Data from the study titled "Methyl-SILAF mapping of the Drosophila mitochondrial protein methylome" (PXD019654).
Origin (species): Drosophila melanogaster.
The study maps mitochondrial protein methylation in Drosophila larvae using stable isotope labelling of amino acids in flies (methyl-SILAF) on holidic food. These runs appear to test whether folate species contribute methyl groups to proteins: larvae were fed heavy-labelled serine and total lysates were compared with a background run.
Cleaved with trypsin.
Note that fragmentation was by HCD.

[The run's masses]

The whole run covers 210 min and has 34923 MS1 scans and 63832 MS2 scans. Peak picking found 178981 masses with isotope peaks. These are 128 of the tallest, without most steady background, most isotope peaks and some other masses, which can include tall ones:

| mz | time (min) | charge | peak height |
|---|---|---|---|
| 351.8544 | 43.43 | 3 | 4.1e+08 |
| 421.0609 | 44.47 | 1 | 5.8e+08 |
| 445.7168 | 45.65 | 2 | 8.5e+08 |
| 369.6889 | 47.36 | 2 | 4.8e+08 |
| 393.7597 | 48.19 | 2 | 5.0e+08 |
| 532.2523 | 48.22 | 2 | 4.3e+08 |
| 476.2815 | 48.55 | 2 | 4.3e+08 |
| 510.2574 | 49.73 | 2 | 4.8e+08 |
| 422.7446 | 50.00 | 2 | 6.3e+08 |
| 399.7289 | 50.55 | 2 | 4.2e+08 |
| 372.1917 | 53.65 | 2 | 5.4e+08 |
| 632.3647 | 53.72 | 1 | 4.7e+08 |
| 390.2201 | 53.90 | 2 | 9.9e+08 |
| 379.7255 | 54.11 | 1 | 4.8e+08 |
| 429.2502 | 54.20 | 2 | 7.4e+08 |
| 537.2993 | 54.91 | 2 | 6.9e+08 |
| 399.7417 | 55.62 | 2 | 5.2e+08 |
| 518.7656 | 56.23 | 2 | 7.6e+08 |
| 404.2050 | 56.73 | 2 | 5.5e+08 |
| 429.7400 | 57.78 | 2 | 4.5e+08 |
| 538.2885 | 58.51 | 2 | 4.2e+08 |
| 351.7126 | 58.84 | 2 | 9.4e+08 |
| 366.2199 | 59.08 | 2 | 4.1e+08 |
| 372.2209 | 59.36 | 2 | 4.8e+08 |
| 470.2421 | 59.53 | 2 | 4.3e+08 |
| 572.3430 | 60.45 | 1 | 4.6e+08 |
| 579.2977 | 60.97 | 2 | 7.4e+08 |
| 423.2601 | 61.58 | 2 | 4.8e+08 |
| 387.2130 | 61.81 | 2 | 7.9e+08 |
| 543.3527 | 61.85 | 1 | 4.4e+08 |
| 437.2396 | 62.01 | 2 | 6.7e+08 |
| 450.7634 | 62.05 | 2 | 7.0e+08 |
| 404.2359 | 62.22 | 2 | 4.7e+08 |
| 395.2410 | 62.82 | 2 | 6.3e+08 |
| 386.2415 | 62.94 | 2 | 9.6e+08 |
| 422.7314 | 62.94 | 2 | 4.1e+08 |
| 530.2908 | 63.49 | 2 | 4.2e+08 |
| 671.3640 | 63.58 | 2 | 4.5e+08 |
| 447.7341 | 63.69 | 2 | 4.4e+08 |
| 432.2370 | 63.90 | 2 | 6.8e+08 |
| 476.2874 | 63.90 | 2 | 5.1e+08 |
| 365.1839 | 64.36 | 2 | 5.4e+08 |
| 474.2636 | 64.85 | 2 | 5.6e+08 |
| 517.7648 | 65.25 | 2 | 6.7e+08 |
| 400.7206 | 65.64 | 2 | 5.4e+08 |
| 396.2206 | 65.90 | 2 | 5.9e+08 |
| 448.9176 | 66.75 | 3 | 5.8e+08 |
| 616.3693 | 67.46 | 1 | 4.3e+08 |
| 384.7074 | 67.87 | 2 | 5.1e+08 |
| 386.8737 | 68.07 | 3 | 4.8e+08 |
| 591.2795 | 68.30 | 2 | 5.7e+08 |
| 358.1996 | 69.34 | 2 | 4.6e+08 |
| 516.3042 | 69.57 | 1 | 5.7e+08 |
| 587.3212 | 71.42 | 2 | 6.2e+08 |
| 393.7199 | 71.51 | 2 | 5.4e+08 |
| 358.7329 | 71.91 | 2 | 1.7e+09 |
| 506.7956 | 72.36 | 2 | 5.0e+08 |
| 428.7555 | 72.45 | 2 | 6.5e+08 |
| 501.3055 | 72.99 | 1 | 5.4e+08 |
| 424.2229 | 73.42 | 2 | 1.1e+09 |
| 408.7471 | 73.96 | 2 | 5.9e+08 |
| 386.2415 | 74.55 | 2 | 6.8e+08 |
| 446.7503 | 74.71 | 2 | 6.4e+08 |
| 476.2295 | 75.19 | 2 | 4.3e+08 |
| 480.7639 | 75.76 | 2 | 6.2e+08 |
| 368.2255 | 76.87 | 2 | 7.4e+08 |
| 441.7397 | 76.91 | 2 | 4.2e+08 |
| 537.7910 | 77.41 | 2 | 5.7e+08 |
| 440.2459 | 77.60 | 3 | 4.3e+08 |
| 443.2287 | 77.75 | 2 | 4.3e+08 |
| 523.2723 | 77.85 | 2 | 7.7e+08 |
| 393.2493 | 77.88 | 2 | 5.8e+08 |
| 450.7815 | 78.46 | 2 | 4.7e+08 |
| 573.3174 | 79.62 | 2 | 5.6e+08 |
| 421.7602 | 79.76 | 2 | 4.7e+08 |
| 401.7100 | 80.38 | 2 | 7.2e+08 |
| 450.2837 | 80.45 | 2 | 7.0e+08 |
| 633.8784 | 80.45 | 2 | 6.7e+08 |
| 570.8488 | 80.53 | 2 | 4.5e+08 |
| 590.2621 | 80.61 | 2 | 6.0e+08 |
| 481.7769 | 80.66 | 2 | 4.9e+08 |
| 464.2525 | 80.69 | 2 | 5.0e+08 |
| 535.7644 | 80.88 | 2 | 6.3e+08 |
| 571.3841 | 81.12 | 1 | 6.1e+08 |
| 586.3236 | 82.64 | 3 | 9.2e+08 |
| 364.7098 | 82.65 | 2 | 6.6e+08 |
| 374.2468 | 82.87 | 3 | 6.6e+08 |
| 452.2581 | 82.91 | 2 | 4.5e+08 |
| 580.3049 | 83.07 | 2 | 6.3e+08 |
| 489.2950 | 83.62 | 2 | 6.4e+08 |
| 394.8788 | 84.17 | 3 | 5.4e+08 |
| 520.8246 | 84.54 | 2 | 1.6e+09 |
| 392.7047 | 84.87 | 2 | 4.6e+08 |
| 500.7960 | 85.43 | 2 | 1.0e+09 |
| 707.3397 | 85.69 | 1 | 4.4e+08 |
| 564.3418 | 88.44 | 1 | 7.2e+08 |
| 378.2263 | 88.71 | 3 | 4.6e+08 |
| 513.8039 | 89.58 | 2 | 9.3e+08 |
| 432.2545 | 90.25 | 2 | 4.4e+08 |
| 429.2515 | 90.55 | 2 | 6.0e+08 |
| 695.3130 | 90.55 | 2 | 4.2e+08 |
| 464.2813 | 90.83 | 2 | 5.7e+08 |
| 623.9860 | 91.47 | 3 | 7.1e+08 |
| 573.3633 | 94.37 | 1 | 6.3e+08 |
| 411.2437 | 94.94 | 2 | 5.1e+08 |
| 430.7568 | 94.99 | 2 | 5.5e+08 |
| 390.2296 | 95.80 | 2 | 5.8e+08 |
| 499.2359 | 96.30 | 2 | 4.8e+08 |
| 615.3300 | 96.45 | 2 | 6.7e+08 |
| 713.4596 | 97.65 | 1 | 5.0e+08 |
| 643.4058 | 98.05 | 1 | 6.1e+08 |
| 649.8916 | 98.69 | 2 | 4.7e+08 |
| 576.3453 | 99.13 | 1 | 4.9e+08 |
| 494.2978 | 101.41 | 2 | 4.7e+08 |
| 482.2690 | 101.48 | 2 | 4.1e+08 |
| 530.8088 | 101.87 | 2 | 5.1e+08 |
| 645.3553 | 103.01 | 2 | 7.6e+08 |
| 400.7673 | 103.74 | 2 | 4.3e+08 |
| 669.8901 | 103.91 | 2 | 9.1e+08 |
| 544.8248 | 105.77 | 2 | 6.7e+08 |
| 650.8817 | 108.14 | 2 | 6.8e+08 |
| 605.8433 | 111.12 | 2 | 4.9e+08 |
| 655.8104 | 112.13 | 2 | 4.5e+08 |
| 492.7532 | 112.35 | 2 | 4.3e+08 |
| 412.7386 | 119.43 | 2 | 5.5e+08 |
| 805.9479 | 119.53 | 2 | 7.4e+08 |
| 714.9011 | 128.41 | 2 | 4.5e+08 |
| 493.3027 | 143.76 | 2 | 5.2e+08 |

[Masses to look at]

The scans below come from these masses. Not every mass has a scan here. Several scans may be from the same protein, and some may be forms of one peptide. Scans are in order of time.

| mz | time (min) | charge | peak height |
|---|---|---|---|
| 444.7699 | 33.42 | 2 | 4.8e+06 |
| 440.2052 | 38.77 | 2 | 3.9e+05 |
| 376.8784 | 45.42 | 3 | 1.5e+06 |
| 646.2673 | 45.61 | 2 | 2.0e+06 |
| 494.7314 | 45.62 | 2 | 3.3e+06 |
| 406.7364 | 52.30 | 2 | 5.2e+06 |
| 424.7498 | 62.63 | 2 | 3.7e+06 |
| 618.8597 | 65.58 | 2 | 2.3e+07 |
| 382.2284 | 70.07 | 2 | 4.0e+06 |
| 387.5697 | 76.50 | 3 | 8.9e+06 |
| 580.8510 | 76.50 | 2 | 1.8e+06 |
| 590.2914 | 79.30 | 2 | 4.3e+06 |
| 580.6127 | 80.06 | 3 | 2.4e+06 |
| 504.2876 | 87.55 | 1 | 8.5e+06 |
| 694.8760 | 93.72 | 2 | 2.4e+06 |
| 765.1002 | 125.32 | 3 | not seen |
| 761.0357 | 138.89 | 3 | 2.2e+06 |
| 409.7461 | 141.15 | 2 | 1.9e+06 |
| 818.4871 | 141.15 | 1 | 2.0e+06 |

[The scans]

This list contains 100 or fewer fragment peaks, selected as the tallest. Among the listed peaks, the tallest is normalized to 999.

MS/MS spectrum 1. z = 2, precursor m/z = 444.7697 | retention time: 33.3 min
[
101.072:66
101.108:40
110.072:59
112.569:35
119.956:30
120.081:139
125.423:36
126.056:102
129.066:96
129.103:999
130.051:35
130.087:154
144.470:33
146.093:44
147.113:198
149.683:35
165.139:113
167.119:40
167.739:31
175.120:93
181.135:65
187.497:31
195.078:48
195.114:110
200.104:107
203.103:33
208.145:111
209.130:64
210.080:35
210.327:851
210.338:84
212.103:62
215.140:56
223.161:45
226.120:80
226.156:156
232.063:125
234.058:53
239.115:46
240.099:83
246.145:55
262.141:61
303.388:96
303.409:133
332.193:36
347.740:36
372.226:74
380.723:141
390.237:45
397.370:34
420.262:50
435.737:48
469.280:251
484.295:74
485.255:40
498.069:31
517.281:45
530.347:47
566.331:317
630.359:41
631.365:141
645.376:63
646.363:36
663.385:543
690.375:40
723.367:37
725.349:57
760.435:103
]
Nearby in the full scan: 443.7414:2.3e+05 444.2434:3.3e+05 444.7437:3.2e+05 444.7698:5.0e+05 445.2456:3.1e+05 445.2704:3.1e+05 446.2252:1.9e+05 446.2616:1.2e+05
Top candidate: KPPPPPQK - 0.99
From: Caseinolytic protease chaperone subunit, isoform C (ClpX, A0A0B4LID7)
Interpreted peaks: y1 (147.113), y3 (372.226), y4 (469.280), y5 (566.331), y6 (663.385), y6++ (332.193), y7 (760.435), y7++ (380.723), b2 (226.156), b4 (420.262), y1-H2O (129.103), y1-NH3 (130.087), y6-NH3 (646.363), b2-H2O (208.145), b2-NH3 (209.130), a1 (101.108), int PPPPQ (517.281), imm(Q) (101.072)

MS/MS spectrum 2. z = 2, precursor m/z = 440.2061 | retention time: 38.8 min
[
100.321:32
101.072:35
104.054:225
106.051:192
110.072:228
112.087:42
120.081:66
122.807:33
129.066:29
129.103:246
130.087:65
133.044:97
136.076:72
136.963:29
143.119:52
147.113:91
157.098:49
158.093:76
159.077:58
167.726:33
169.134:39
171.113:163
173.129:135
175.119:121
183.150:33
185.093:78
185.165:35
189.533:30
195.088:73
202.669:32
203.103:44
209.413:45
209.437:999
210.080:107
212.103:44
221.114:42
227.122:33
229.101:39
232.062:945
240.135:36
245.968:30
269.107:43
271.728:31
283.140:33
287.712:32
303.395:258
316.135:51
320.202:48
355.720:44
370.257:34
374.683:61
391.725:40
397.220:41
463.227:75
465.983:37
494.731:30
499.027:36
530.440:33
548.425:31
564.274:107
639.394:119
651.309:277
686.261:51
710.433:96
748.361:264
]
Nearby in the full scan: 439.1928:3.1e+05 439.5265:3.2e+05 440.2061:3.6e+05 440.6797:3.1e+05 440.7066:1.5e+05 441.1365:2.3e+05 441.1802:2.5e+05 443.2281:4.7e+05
Top candidate: MPSTSGSGR - 0.99
From: Caseinolytic protease chaperone subunit, isoform C (ClpX, A0A0B4LID7)
Interpreted peaks: y1 (175.119), y5 (463.227), y6 (564.274), y7 (651.309), y8 (748.361), y8++ (374.683), b2 (229.101), b3 (316.135), y1-NH3 (158.093), imm(M) (104.054), imm(R-NH3) (112.087)

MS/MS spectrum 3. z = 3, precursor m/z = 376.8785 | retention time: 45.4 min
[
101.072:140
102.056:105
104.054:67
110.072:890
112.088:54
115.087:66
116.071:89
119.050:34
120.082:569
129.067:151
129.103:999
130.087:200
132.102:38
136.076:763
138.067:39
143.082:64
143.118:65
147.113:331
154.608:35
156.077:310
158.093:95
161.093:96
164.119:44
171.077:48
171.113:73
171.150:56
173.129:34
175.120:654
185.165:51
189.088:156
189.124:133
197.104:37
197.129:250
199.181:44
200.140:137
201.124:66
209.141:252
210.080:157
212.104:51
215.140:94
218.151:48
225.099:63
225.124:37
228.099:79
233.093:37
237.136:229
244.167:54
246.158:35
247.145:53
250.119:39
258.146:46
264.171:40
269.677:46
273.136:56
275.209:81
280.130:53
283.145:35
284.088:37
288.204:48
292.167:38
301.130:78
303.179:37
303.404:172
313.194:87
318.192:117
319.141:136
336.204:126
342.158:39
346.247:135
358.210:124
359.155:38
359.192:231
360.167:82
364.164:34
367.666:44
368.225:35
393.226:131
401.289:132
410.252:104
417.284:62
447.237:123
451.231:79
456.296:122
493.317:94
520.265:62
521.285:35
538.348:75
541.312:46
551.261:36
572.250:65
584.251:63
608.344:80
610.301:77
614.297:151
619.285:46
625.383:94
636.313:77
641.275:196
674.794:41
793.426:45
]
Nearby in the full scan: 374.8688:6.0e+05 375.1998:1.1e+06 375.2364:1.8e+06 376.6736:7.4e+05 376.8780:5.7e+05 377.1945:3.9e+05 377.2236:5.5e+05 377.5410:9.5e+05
Top candidate: HVVGQDFAKK - 0.99
From: Caseinolytic protease chaperone subunit, isoform C (ClpX, A0A0B4LID7)
Interpreted peaks: y1 (147.113), y2 (275.209), y3 (346.247), y4 (493.317), y5 (608.344), y7 (793.426), b2 (237.136), b3 (336.204), b4 (393.226), b5 (521.285), b6 (636.313), y1-H2O (129.103), y1-NH3 (130.087), b3-H2O (318.192), b6-NH3 (619.285), a2 (209.141), imm(Q) (101.072), imm(H) (110.072), imm(F) (120.082)

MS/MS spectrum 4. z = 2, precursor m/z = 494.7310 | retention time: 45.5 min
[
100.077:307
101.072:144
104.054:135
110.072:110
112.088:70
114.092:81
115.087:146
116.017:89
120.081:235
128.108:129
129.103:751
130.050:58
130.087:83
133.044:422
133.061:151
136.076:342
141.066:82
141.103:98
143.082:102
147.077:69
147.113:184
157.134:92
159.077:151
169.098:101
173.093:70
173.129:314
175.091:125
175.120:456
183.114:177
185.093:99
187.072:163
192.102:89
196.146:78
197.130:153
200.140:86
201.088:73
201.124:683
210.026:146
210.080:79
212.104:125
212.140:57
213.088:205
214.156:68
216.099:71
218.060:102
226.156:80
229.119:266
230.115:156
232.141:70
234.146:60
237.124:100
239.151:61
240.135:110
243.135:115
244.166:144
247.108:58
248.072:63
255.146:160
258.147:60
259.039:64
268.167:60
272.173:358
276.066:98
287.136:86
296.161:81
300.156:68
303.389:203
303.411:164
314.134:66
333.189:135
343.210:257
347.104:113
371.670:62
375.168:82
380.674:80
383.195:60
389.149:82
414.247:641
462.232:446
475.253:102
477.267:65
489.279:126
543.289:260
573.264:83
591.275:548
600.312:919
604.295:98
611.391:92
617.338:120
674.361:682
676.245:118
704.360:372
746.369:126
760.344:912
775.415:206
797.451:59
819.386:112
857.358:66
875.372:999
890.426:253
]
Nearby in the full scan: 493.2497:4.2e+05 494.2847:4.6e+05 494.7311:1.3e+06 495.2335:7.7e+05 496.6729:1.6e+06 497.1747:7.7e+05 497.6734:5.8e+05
Top candidate: IDC(+57.02)GEAAPR - 0.99
From: AaRS-interacting multifunctional protein 1 (AIMP1, A1Z7K8)
Interpreted peaks: y1 (175.120), y2 (272.173), y3 (343.210), y4 (414.247), y5 (543.289), y6 (600.312), y7 (760.344), y7++ (380.674), y8 (875.372), b2 (229.119), b3 (389.149), y2-NH3 (255.146), y7-H2O++ (371.670), y8-H2O (857.358), a2 (201.124), int AAP (240.135), int C(+57.02)GE (347.104), imm(R-NH3) (112.088), imm(C(cam)) (133.044)

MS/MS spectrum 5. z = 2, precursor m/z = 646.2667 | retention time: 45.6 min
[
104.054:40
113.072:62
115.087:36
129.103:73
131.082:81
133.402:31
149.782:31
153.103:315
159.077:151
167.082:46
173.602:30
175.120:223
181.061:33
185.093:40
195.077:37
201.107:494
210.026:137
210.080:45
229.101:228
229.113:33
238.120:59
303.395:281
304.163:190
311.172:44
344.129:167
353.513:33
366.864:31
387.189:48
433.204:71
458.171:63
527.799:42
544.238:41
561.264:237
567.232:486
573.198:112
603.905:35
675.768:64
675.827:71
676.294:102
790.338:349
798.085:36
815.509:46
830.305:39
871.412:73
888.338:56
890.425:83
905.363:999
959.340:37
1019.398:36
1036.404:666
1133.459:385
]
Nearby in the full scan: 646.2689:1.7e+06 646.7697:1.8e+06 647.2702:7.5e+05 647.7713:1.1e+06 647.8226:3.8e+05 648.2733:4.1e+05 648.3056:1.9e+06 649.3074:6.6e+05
Top candidate: ASPMDNDQEER - 0.99
From: Caseinolytic protease chaperone subunit, isoform C (ClpX, A0A0B4LID7)
Interpreted peaks: y1 (175.120), y2 (304.163), y3 (433.204), y4 (561.264), y5 (676.294), y6 (790.338), y7 (905.363), y8 (1036.404), y9 (1133.459), y9++ (567.232), b2 (159.077), y4-NH3 (544.238), y7-NH3 (888.338), b3-H2O (238.120), a2 (131.082), int SP-H2O (167.082), int SP (185.093), int PM-CO (201.107), int PM (229.101), int PMD (344.129), int PMDN (458.171), int PMDND (573.198), imm(M) (104.054)

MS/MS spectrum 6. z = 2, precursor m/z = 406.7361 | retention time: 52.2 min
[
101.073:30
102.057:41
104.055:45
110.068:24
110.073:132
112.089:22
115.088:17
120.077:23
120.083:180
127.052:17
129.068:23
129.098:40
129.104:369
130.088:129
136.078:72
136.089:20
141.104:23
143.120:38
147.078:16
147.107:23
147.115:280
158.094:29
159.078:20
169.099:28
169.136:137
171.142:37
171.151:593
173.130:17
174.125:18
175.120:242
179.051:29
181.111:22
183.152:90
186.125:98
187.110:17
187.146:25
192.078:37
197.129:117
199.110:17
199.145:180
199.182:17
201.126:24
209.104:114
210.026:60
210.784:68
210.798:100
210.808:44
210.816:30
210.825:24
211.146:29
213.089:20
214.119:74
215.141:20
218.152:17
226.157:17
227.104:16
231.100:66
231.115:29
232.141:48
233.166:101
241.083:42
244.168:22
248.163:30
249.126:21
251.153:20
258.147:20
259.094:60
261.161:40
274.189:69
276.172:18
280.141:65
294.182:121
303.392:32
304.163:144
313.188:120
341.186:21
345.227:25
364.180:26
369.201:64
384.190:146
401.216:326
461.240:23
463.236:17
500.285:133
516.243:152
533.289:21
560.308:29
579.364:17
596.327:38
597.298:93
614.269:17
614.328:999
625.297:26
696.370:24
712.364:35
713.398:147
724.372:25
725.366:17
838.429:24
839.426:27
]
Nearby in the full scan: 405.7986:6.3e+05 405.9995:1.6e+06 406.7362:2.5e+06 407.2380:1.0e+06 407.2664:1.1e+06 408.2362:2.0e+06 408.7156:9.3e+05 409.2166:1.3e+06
Top candidate: VVNVPER - 0.99
From: Caseinolytic protease chaperone subunit, isoform C (ClpX, A0A0B4LID7)
Interpreted peaks: y1 (175.120), y2 (304.163), y3 (401.216), y4 (500.285), y5 (614.328), y6 (713.398), b2 (199.145), b3 (313.188), y1-NH3 (158.094), y3-NH3 (384.190), y5-NH3 (597.298), y6-NH3 (696.370), a2 (171.151), int VP-CO (169.136), int VN-CO (186.125), int VP (197.129), int PE-CO (199.110), int VN (214.119), int PE (227.104), imm(E) (102.057), imm(R-NH3) (112.089)

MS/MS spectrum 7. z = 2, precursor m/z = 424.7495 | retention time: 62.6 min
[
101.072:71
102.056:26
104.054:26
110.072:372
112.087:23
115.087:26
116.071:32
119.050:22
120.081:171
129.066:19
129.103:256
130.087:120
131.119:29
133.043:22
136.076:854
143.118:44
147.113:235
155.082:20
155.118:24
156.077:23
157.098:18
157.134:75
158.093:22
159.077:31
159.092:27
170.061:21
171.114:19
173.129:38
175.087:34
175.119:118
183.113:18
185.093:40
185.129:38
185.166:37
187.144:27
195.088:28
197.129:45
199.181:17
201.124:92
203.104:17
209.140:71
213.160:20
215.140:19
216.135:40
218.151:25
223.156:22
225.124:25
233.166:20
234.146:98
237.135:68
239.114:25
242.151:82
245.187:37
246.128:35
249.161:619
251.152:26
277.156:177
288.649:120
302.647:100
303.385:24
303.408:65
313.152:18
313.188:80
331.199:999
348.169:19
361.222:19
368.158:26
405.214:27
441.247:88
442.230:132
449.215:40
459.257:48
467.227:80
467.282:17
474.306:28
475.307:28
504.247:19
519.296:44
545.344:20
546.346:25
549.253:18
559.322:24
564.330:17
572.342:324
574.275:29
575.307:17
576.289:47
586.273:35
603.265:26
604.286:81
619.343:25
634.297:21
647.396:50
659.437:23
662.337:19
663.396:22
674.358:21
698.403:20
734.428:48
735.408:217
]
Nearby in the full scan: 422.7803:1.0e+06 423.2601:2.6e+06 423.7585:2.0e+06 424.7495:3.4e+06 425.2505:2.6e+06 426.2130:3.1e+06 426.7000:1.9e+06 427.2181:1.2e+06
Top candidate: LYLQPSK - 0.99
From: SD07787p (Mipep, Q8T8Q1)
Interpreted peaks: y1 (147.113), y2 (234.146), y3 (331.199), y4 (459.257), y5 (572.342), y6 (735.408), b2 (277.156), y1-H2O (129.103), y1-NH3 (130.087), y2-H2O (216.135), y3-H2O (313.188), y4-H2O (441.247), y4-NH3 (442.230), a2 (249.161), int PS-CO (157.098), int PS (185.093), int LQ (242.151), int QPS (313.152), int YLQ (405.214), imm(Q) (101.072), imm(Y) (136.076)

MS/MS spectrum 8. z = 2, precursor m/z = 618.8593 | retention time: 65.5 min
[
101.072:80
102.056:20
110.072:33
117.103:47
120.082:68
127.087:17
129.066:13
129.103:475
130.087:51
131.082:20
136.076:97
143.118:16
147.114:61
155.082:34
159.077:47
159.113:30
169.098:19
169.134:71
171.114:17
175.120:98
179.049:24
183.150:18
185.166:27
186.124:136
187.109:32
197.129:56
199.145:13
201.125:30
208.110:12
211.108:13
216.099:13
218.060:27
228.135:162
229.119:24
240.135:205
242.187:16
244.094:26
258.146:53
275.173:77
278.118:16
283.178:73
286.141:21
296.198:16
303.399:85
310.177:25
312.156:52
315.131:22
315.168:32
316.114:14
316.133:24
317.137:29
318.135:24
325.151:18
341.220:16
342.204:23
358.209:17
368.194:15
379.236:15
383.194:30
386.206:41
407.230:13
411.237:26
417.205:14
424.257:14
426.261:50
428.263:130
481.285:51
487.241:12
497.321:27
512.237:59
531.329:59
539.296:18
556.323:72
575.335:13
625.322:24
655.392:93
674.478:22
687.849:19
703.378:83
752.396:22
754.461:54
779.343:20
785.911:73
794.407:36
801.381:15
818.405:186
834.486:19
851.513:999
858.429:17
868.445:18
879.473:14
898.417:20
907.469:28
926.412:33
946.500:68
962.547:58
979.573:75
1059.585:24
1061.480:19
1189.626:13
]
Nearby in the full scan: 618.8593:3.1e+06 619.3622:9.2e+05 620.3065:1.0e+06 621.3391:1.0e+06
Top candidate: ASVQPVVQPGVR - 0.99
From: Mucin 26B (Muc26B, Q9VMG7)
Interpreted peaks: y1 (175.120), y4 (428.263), y5 (556.323), y6 (655.392), y7 (754.461), y8 (851.513), y8++ (426.261), y9 (979.573), b2 (159.077), b3 (258.146), b4 (386.206), y4-NH3 (411.237), y5-NH3 (539.296), y8-NH3 (834.486), y9-NH3 (962.547), b3-H2O (240.135), b4-H2O (368.194), b10-NH3 (946.500), a2 (131.082), a4 (358.209), int PVV (296.198), int SVQ (315.168), int VQPV (424.257), imm(Q) (101.072)

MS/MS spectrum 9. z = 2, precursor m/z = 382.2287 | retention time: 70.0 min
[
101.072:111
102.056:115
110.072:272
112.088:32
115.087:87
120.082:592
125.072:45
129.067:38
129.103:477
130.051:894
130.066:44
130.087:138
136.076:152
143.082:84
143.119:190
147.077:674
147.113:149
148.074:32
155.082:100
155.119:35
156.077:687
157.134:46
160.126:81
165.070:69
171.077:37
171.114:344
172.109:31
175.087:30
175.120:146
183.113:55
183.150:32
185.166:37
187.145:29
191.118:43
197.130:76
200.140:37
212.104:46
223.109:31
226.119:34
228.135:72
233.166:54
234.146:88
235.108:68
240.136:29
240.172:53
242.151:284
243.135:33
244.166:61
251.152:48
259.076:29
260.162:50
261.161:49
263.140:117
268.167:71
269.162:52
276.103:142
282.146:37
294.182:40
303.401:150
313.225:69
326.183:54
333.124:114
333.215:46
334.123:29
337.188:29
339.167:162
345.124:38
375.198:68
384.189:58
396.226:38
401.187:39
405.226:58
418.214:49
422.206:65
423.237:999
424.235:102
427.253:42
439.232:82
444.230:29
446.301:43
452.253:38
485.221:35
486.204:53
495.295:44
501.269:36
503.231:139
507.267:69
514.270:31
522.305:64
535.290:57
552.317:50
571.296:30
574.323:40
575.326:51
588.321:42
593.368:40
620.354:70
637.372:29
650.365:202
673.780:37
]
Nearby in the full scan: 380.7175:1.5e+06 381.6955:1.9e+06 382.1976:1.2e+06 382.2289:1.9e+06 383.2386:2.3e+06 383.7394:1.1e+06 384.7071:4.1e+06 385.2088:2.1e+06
Top candidate: IGAVPGIH - 0.99
From: Caseinolytic protease chaperone subunit, isoform C (ClpX, A0A0B4LID7)
Interpreted peaks: y1 (156.077), y2 (269.162), y3 (326.183), y4 (423.237), y5 (522.305), y7 (650.365), b2 (171.114), b3 (242.151), b6 (495.295), y2-H2O (251.152), y4-H2O (405.226), a2 (143.119), int GAV (228.135), int AVP (268.167), imm(H) (110.072)

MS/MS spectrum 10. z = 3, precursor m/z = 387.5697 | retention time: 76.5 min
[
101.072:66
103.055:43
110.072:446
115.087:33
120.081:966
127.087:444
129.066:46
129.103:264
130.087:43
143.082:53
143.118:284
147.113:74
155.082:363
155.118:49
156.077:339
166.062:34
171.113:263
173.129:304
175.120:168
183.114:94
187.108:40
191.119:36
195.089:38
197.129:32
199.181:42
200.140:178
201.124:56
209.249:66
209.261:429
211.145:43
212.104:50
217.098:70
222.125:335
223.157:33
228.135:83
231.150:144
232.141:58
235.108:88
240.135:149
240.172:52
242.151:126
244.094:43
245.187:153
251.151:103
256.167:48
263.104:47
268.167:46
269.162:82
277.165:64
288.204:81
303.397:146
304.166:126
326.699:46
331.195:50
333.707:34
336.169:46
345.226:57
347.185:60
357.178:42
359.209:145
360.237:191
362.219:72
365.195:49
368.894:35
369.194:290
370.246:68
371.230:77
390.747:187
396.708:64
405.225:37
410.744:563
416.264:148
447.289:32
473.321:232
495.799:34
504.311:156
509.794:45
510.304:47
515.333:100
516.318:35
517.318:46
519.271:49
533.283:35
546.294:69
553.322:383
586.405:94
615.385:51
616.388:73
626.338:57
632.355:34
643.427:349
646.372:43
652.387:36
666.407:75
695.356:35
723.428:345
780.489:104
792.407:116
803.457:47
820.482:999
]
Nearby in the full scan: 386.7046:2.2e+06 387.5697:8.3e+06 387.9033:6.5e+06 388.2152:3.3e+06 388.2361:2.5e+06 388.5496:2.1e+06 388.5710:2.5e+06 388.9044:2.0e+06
Compared with scan 9, the neutral mass is about 397.24 Da heavier. Shared peaks include scan 9's b2 and b3. Moved by the same mass: that scan's y1 to 553.322 (y4 here), y2 to 666.407 (y5 here), y3 to 723.428 (y6 here), y4 to 820.482 (y7 here).
Top candidate: IGAVPGIHQLR - 0.99
From: Caseinolytic protease chaperone subunit, isoform C (ClpX, A0A0B4LID7)
Interpreted peaks: y1 (175.120), y2 (288.204), y3 (416.264), y4 (553.322), y4++ (277.165), y5 (666.407), y5++ (333.707), y6 (723.428), y6++ (362.219), y7 (820.482), y7++ (410.744), y9++ (495.799), b2 (171.113), b3 (242.151), y7-NH3 (803.457), a2 (143.118), int GAV (228.135), int AVP (268.167), int PGIH (405.225), int PGIHQ (533.283), int PGIHQL (646.372), imm(Q) (101.072), imm(H) (110.072)

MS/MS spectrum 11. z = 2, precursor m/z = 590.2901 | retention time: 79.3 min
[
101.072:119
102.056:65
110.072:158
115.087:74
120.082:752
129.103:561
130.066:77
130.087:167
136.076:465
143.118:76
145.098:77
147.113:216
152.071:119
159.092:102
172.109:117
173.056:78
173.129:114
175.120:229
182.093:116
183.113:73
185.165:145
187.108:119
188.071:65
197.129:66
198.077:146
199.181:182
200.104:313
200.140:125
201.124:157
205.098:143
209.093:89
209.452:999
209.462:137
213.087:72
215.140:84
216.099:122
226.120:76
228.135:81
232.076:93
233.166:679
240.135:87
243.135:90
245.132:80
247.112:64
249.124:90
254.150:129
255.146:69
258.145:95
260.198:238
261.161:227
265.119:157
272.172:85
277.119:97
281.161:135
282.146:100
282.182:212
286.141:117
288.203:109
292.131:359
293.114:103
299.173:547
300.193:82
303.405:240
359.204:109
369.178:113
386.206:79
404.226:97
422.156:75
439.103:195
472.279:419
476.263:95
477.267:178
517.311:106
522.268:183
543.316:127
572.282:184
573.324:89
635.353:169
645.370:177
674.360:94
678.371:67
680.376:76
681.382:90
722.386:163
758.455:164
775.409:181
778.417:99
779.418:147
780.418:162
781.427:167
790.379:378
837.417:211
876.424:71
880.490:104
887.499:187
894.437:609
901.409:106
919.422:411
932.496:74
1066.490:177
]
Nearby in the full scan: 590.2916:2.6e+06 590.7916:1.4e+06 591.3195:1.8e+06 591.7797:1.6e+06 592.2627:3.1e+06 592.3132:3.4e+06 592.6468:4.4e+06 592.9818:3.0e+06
Top candidate: IFESC(+57.02)APDLK - 0.99
From: AaRS-interacting multifunctional protein 1 (AIMP1, A1Z7K8)
Interpreted peaks: y1 (147.113), y2 (260.198), y4 (472.279), y5 (543.316), y7 (790.379), y8 (919.422), y9 (1066.490), b2 (261.161), y1-H2O (129.103), y1-NH3 (130.087), y8-H2O (901.409), a2 (233.166), imm(E) (102.056), imm(F) (120.082)

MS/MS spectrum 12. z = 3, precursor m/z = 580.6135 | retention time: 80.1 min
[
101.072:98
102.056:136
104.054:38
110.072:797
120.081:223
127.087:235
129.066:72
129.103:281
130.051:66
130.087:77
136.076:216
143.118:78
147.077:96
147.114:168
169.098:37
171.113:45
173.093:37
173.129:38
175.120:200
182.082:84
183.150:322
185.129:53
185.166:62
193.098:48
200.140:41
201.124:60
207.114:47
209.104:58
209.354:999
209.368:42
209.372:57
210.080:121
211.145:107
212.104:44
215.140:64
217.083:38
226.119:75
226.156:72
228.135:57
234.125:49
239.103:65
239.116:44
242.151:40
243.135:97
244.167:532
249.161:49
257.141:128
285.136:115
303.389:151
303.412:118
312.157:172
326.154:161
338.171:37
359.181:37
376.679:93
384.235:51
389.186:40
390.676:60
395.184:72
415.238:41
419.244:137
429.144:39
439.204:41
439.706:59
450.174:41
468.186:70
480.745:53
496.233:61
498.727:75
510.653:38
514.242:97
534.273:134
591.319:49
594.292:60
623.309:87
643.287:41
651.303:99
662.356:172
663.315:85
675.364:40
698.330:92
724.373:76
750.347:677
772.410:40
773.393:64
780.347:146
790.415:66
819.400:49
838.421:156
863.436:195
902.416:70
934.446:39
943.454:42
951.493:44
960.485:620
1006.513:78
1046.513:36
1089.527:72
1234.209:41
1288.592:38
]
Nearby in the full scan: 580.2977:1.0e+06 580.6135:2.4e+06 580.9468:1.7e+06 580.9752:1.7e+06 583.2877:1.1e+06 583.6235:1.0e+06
Top candidate: HFQTHEPISEDMLR - 0.99
From: SD07787p (Mipep, Q8T8Q1)
Interpreted peaks: y1 (175.120), y3 (419.244), y4 (534.273), y5 (663.315), y6 (750.347), y7 (863.436), y8 (960.485), y8++ (480.745), y9 (1089.527), b2 (285.136), b4 (514.242), b5 (651.303), b5++ (326.154), b6 (780.347), b6++ (390.676), b7++ (439.204), y8-NH3 (943.454), b3-H2O (395.184), b4-H2O (496.233), a2 (257.141), a5 (623.309), imm(Q) (101.072), imm(E) (102.056), imm(M) (104.054), imm(H) (110.072), imm(F) (120.081)

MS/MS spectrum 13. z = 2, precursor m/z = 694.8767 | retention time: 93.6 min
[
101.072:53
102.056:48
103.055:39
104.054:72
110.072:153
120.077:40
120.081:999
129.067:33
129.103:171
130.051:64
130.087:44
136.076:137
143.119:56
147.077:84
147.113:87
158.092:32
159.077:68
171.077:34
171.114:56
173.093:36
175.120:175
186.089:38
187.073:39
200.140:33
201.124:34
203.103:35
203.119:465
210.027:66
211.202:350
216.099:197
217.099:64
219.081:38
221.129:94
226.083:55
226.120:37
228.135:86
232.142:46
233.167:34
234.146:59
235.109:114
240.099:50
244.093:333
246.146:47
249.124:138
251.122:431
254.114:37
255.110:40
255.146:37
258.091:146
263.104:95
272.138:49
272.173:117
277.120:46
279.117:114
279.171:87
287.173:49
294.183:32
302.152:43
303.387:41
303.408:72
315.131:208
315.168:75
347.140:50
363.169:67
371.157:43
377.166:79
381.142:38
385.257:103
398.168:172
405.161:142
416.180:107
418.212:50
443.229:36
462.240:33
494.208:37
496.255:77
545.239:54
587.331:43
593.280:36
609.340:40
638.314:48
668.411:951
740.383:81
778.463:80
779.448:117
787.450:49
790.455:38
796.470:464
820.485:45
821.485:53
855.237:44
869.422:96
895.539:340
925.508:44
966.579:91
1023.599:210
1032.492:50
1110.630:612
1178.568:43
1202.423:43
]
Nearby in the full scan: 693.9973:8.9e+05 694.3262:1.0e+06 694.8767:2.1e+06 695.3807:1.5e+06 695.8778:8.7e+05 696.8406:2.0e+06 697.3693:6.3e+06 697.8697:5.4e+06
Top candidate: FMSGAVQPSVLPR - 0.99
From: SD07787p (Mipep, Q8T8Q1)
Interpreted peaks: y1 (175.120), y2 (272.173), y3 (385.257), y6 (668.411), y7 (796.470), y8 (895.539), y9 (966.579), y10 (1023.599), y11 (1110.630), b2 (279.117), b5 (494.208), b6 (593.280), y1-NH3 (158.092), y2-NH3 (255.146), y7-H2O (778.463), y7-NH3 (779.448), b4-H2O (405.161), a2 (251.122), int GA (129.067), int AV-CO (143.119), int AV (171.114), int VQ-CO (200.140), int SGA (216.099), int MS (219.081), int QP (226.120), int VQ (228.135), int SGAV (315.168), int MSGA (347.140), imm(Q) (101.072), imm(M) (104.054), imm(F) (120.081)

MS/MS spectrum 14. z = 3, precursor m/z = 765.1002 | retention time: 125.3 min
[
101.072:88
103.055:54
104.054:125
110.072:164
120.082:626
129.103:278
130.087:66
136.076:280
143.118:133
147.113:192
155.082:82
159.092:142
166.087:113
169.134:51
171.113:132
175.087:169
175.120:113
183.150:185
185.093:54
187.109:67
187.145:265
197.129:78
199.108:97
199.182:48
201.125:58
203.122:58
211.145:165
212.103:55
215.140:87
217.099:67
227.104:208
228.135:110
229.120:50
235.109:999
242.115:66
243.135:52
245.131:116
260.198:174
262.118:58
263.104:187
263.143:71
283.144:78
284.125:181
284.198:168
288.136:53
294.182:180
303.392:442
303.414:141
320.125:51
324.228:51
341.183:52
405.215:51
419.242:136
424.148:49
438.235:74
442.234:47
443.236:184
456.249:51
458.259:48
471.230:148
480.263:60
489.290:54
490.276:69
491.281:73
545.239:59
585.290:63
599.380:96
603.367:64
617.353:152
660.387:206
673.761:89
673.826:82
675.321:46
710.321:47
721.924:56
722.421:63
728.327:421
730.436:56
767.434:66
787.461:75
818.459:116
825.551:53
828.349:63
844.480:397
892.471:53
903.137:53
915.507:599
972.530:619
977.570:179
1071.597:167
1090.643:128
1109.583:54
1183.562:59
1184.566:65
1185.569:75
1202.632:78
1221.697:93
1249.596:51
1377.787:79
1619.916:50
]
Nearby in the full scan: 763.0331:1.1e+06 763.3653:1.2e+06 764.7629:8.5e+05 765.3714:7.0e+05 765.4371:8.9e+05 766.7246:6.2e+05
Top candidate: LPTKPETPIIMVGPGTGLAPFR picked at isotope +1 - 0.99
From: NADPH--cytochrome P450 reductase (Cpr, Q27597)
Interpreted peaks: y1 (175.120), y3 (419.242), y4 (490.276), y5 (603.367), y6 (660.387), y8 (818.459), y9 (915.507), y9++ (458.259), y10 (972.530), y11 (1071.597), y12 (1202.632), b2 (211.145), b7 (767.434), b9 (977.570), b9++ (489.290), b10 (1090.643), b11 (1221.697), b13 (1377.787), b3-H2O (294.182), a2 (183.150), a3 (284.198), int GPG (212.103), int PII (324.228), int TKPE (456.249), imm(M) (104.054), imm(F) (120.082)

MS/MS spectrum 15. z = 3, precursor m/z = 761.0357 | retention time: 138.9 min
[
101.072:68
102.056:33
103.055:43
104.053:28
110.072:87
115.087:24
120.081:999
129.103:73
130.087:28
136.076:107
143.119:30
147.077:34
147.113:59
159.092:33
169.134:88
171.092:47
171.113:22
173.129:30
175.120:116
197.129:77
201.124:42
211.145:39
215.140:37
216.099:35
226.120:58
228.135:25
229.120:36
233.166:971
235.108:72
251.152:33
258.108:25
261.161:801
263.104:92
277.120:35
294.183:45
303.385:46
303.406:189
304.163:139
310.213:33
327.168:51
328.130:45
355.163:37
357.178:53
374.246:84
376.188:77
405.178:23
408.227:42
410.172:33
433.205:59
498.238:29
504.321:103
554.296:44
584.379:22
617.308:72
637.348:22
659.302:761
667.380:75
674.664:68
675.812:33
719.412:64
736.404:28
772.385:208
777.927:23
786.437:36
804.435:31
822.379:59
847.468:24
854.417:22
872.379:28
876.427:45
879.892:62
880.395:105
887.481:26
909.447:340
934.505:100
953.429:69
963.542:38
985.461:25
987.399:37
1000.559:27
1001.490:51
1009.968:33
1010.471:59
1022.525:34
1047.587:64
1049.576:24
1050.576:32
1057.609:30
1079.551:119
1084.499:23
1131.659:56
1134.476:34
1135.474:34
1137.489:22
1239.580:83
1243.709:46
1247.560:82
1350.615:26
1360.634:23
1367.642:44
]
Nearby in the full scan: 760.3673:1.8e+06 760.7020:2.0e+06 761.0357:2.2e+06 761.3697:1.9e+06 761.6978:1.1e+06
Top candidate: LFLFDFEQC(+57.02)GIHLPEEER picked at isotope +2 - 0.99
From: SD07787p (Mipep, Q8T8Q1)
Interpreted peaks: y1 (175.120), y2 (304.163), y3 (433.205), y5 (659.302), y6 (772.385), y7 (909.447), y8 (1022.525), y9 (1079.551), y10 (1239.580), y11 (1367.642), y13++ (822.379), y14++ (879.892), y15++ (953.429), y16++ (1009.968), b2 (261.161), b3 (374.246), y11-NH3 (1350.615), y11-NH3++ (675.812), a2 (233.166), int GI-CO (143.119), int GI (171.113), int LP (211.145), int FD-CO (235.108), int IH (251.152), int EQ (258.108), int FD (263.104), int FE (277.120), int LFD (376.188), int FEQ (405.178), int FLF (408.227), int FDF (410.172), imm(Q) (101.072), imm(E) (102.056), imm(H) (110.072), imm(F) (120.081), y14++ isotope (880.395), y16++ isotope (1010.471)

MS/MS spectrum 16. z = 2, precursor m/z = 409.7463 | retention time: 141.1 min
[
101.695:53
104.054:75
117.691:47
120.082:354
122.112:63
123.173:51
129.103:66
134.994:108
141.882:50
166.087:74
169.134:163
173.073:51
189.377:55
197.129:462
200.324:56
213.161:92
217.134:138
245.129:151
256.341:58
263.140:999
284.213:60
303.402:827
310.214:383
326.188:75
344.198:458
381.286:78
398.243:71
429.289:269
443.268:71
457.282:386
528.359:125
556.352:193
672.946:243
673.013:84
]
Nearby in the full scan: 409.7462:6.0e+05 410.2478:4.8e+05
Top candidate: FPVIVPF - 0.98
From: Caseinolytic protease chaperone subunit, isoform C (ClpX, A0A0B4LID7)
Interpreted peaks: y1 (166.087), y2 (263.140), b2 (245.129), b3 (344.198), b4 (457.282), b5 (556.352), b3-H2O (326.188), a2 (217.134), a4 (429.289), a5 (528.359), int PV-CO (169.134), int PV (197.129), int VI (213.161), int PVI (310.214), imm(F) (120.082)

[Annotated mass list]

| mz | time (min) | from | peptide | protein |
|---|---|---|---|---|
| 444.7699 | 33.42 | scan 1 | KPPPPPQK | ClpX |
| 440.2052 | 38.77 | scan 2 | MPSTSGSGR | ClpX |
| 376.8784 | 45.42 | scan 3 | HVVGQDFAKK | ClpX |
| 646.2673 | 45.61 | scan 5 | ASPMDNDQEER | ClpX |
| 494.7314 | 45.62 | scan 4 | IDC(+57.02)GEAAPR | AIMP1 |
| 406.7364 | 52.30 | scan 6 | VVNVPER | ClpX |
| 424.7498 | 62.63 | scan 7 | LYLQPSK | Mipep |
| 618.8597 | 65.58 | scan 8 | ASVQPVVQPGVR | Muc26B |
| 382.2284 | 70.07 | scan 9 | IGAVPGIH | ClpX |
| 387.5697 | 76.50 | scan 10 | IGAVPGIHQLR | ClpX |
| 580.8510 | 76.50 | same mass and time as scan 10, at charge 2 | IGAVPGIHQLR | ClpX |
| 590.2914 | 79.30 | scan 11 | IFESC(+57.02)APDLK | AIMP1 |
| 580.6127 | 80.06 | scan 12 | HFQTHEPISEDMLR | Mipep |
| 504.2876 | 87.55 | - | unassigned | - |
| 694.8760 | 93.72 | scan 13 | FMSGAVQPSVLPR | Mipep |
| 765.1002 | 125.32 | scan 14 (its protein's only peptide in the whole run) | LPTKPETPIIMVGPGTGLAPFR picked at isotope +1 | Cpr (rests on one peptide) |
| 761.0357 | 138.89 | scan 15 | LFLFDFEQC(+57.02)GIHLPEEER picked at isotope +2 | Mipep |
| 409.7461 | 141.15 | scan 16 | FPVIVPF | ClpX |
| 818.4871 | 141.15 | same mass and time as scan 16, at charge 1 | FPVIVPF | ClpX |

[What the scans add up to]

- Scans 1, 2, 3, 5, 6, 9, 10 and 16: 8 peptides of Caseinolytic protease chaperone subunit, isoform C (ClpX, A0A0B4LID7). These scans cover residues 187-194, 202-211, 404-414, 433-439, 485-493, 500-510 and 535-541 of its 679 residues.
- Scans 4 and 11: 2 peptides of AaRS-interacting multifunctional protein 1 (AIMP1, A1Z7K8). These scans cover residues 190-198 and 281-290 of its 323 residues.
- Scans 7, 12, 13 and 15: 4 peptides of SD07787p (Mipep, Q8T8Q1). These scans cover residues 166-183, 200-212, 251-257 and 528-541 of its 699 residues.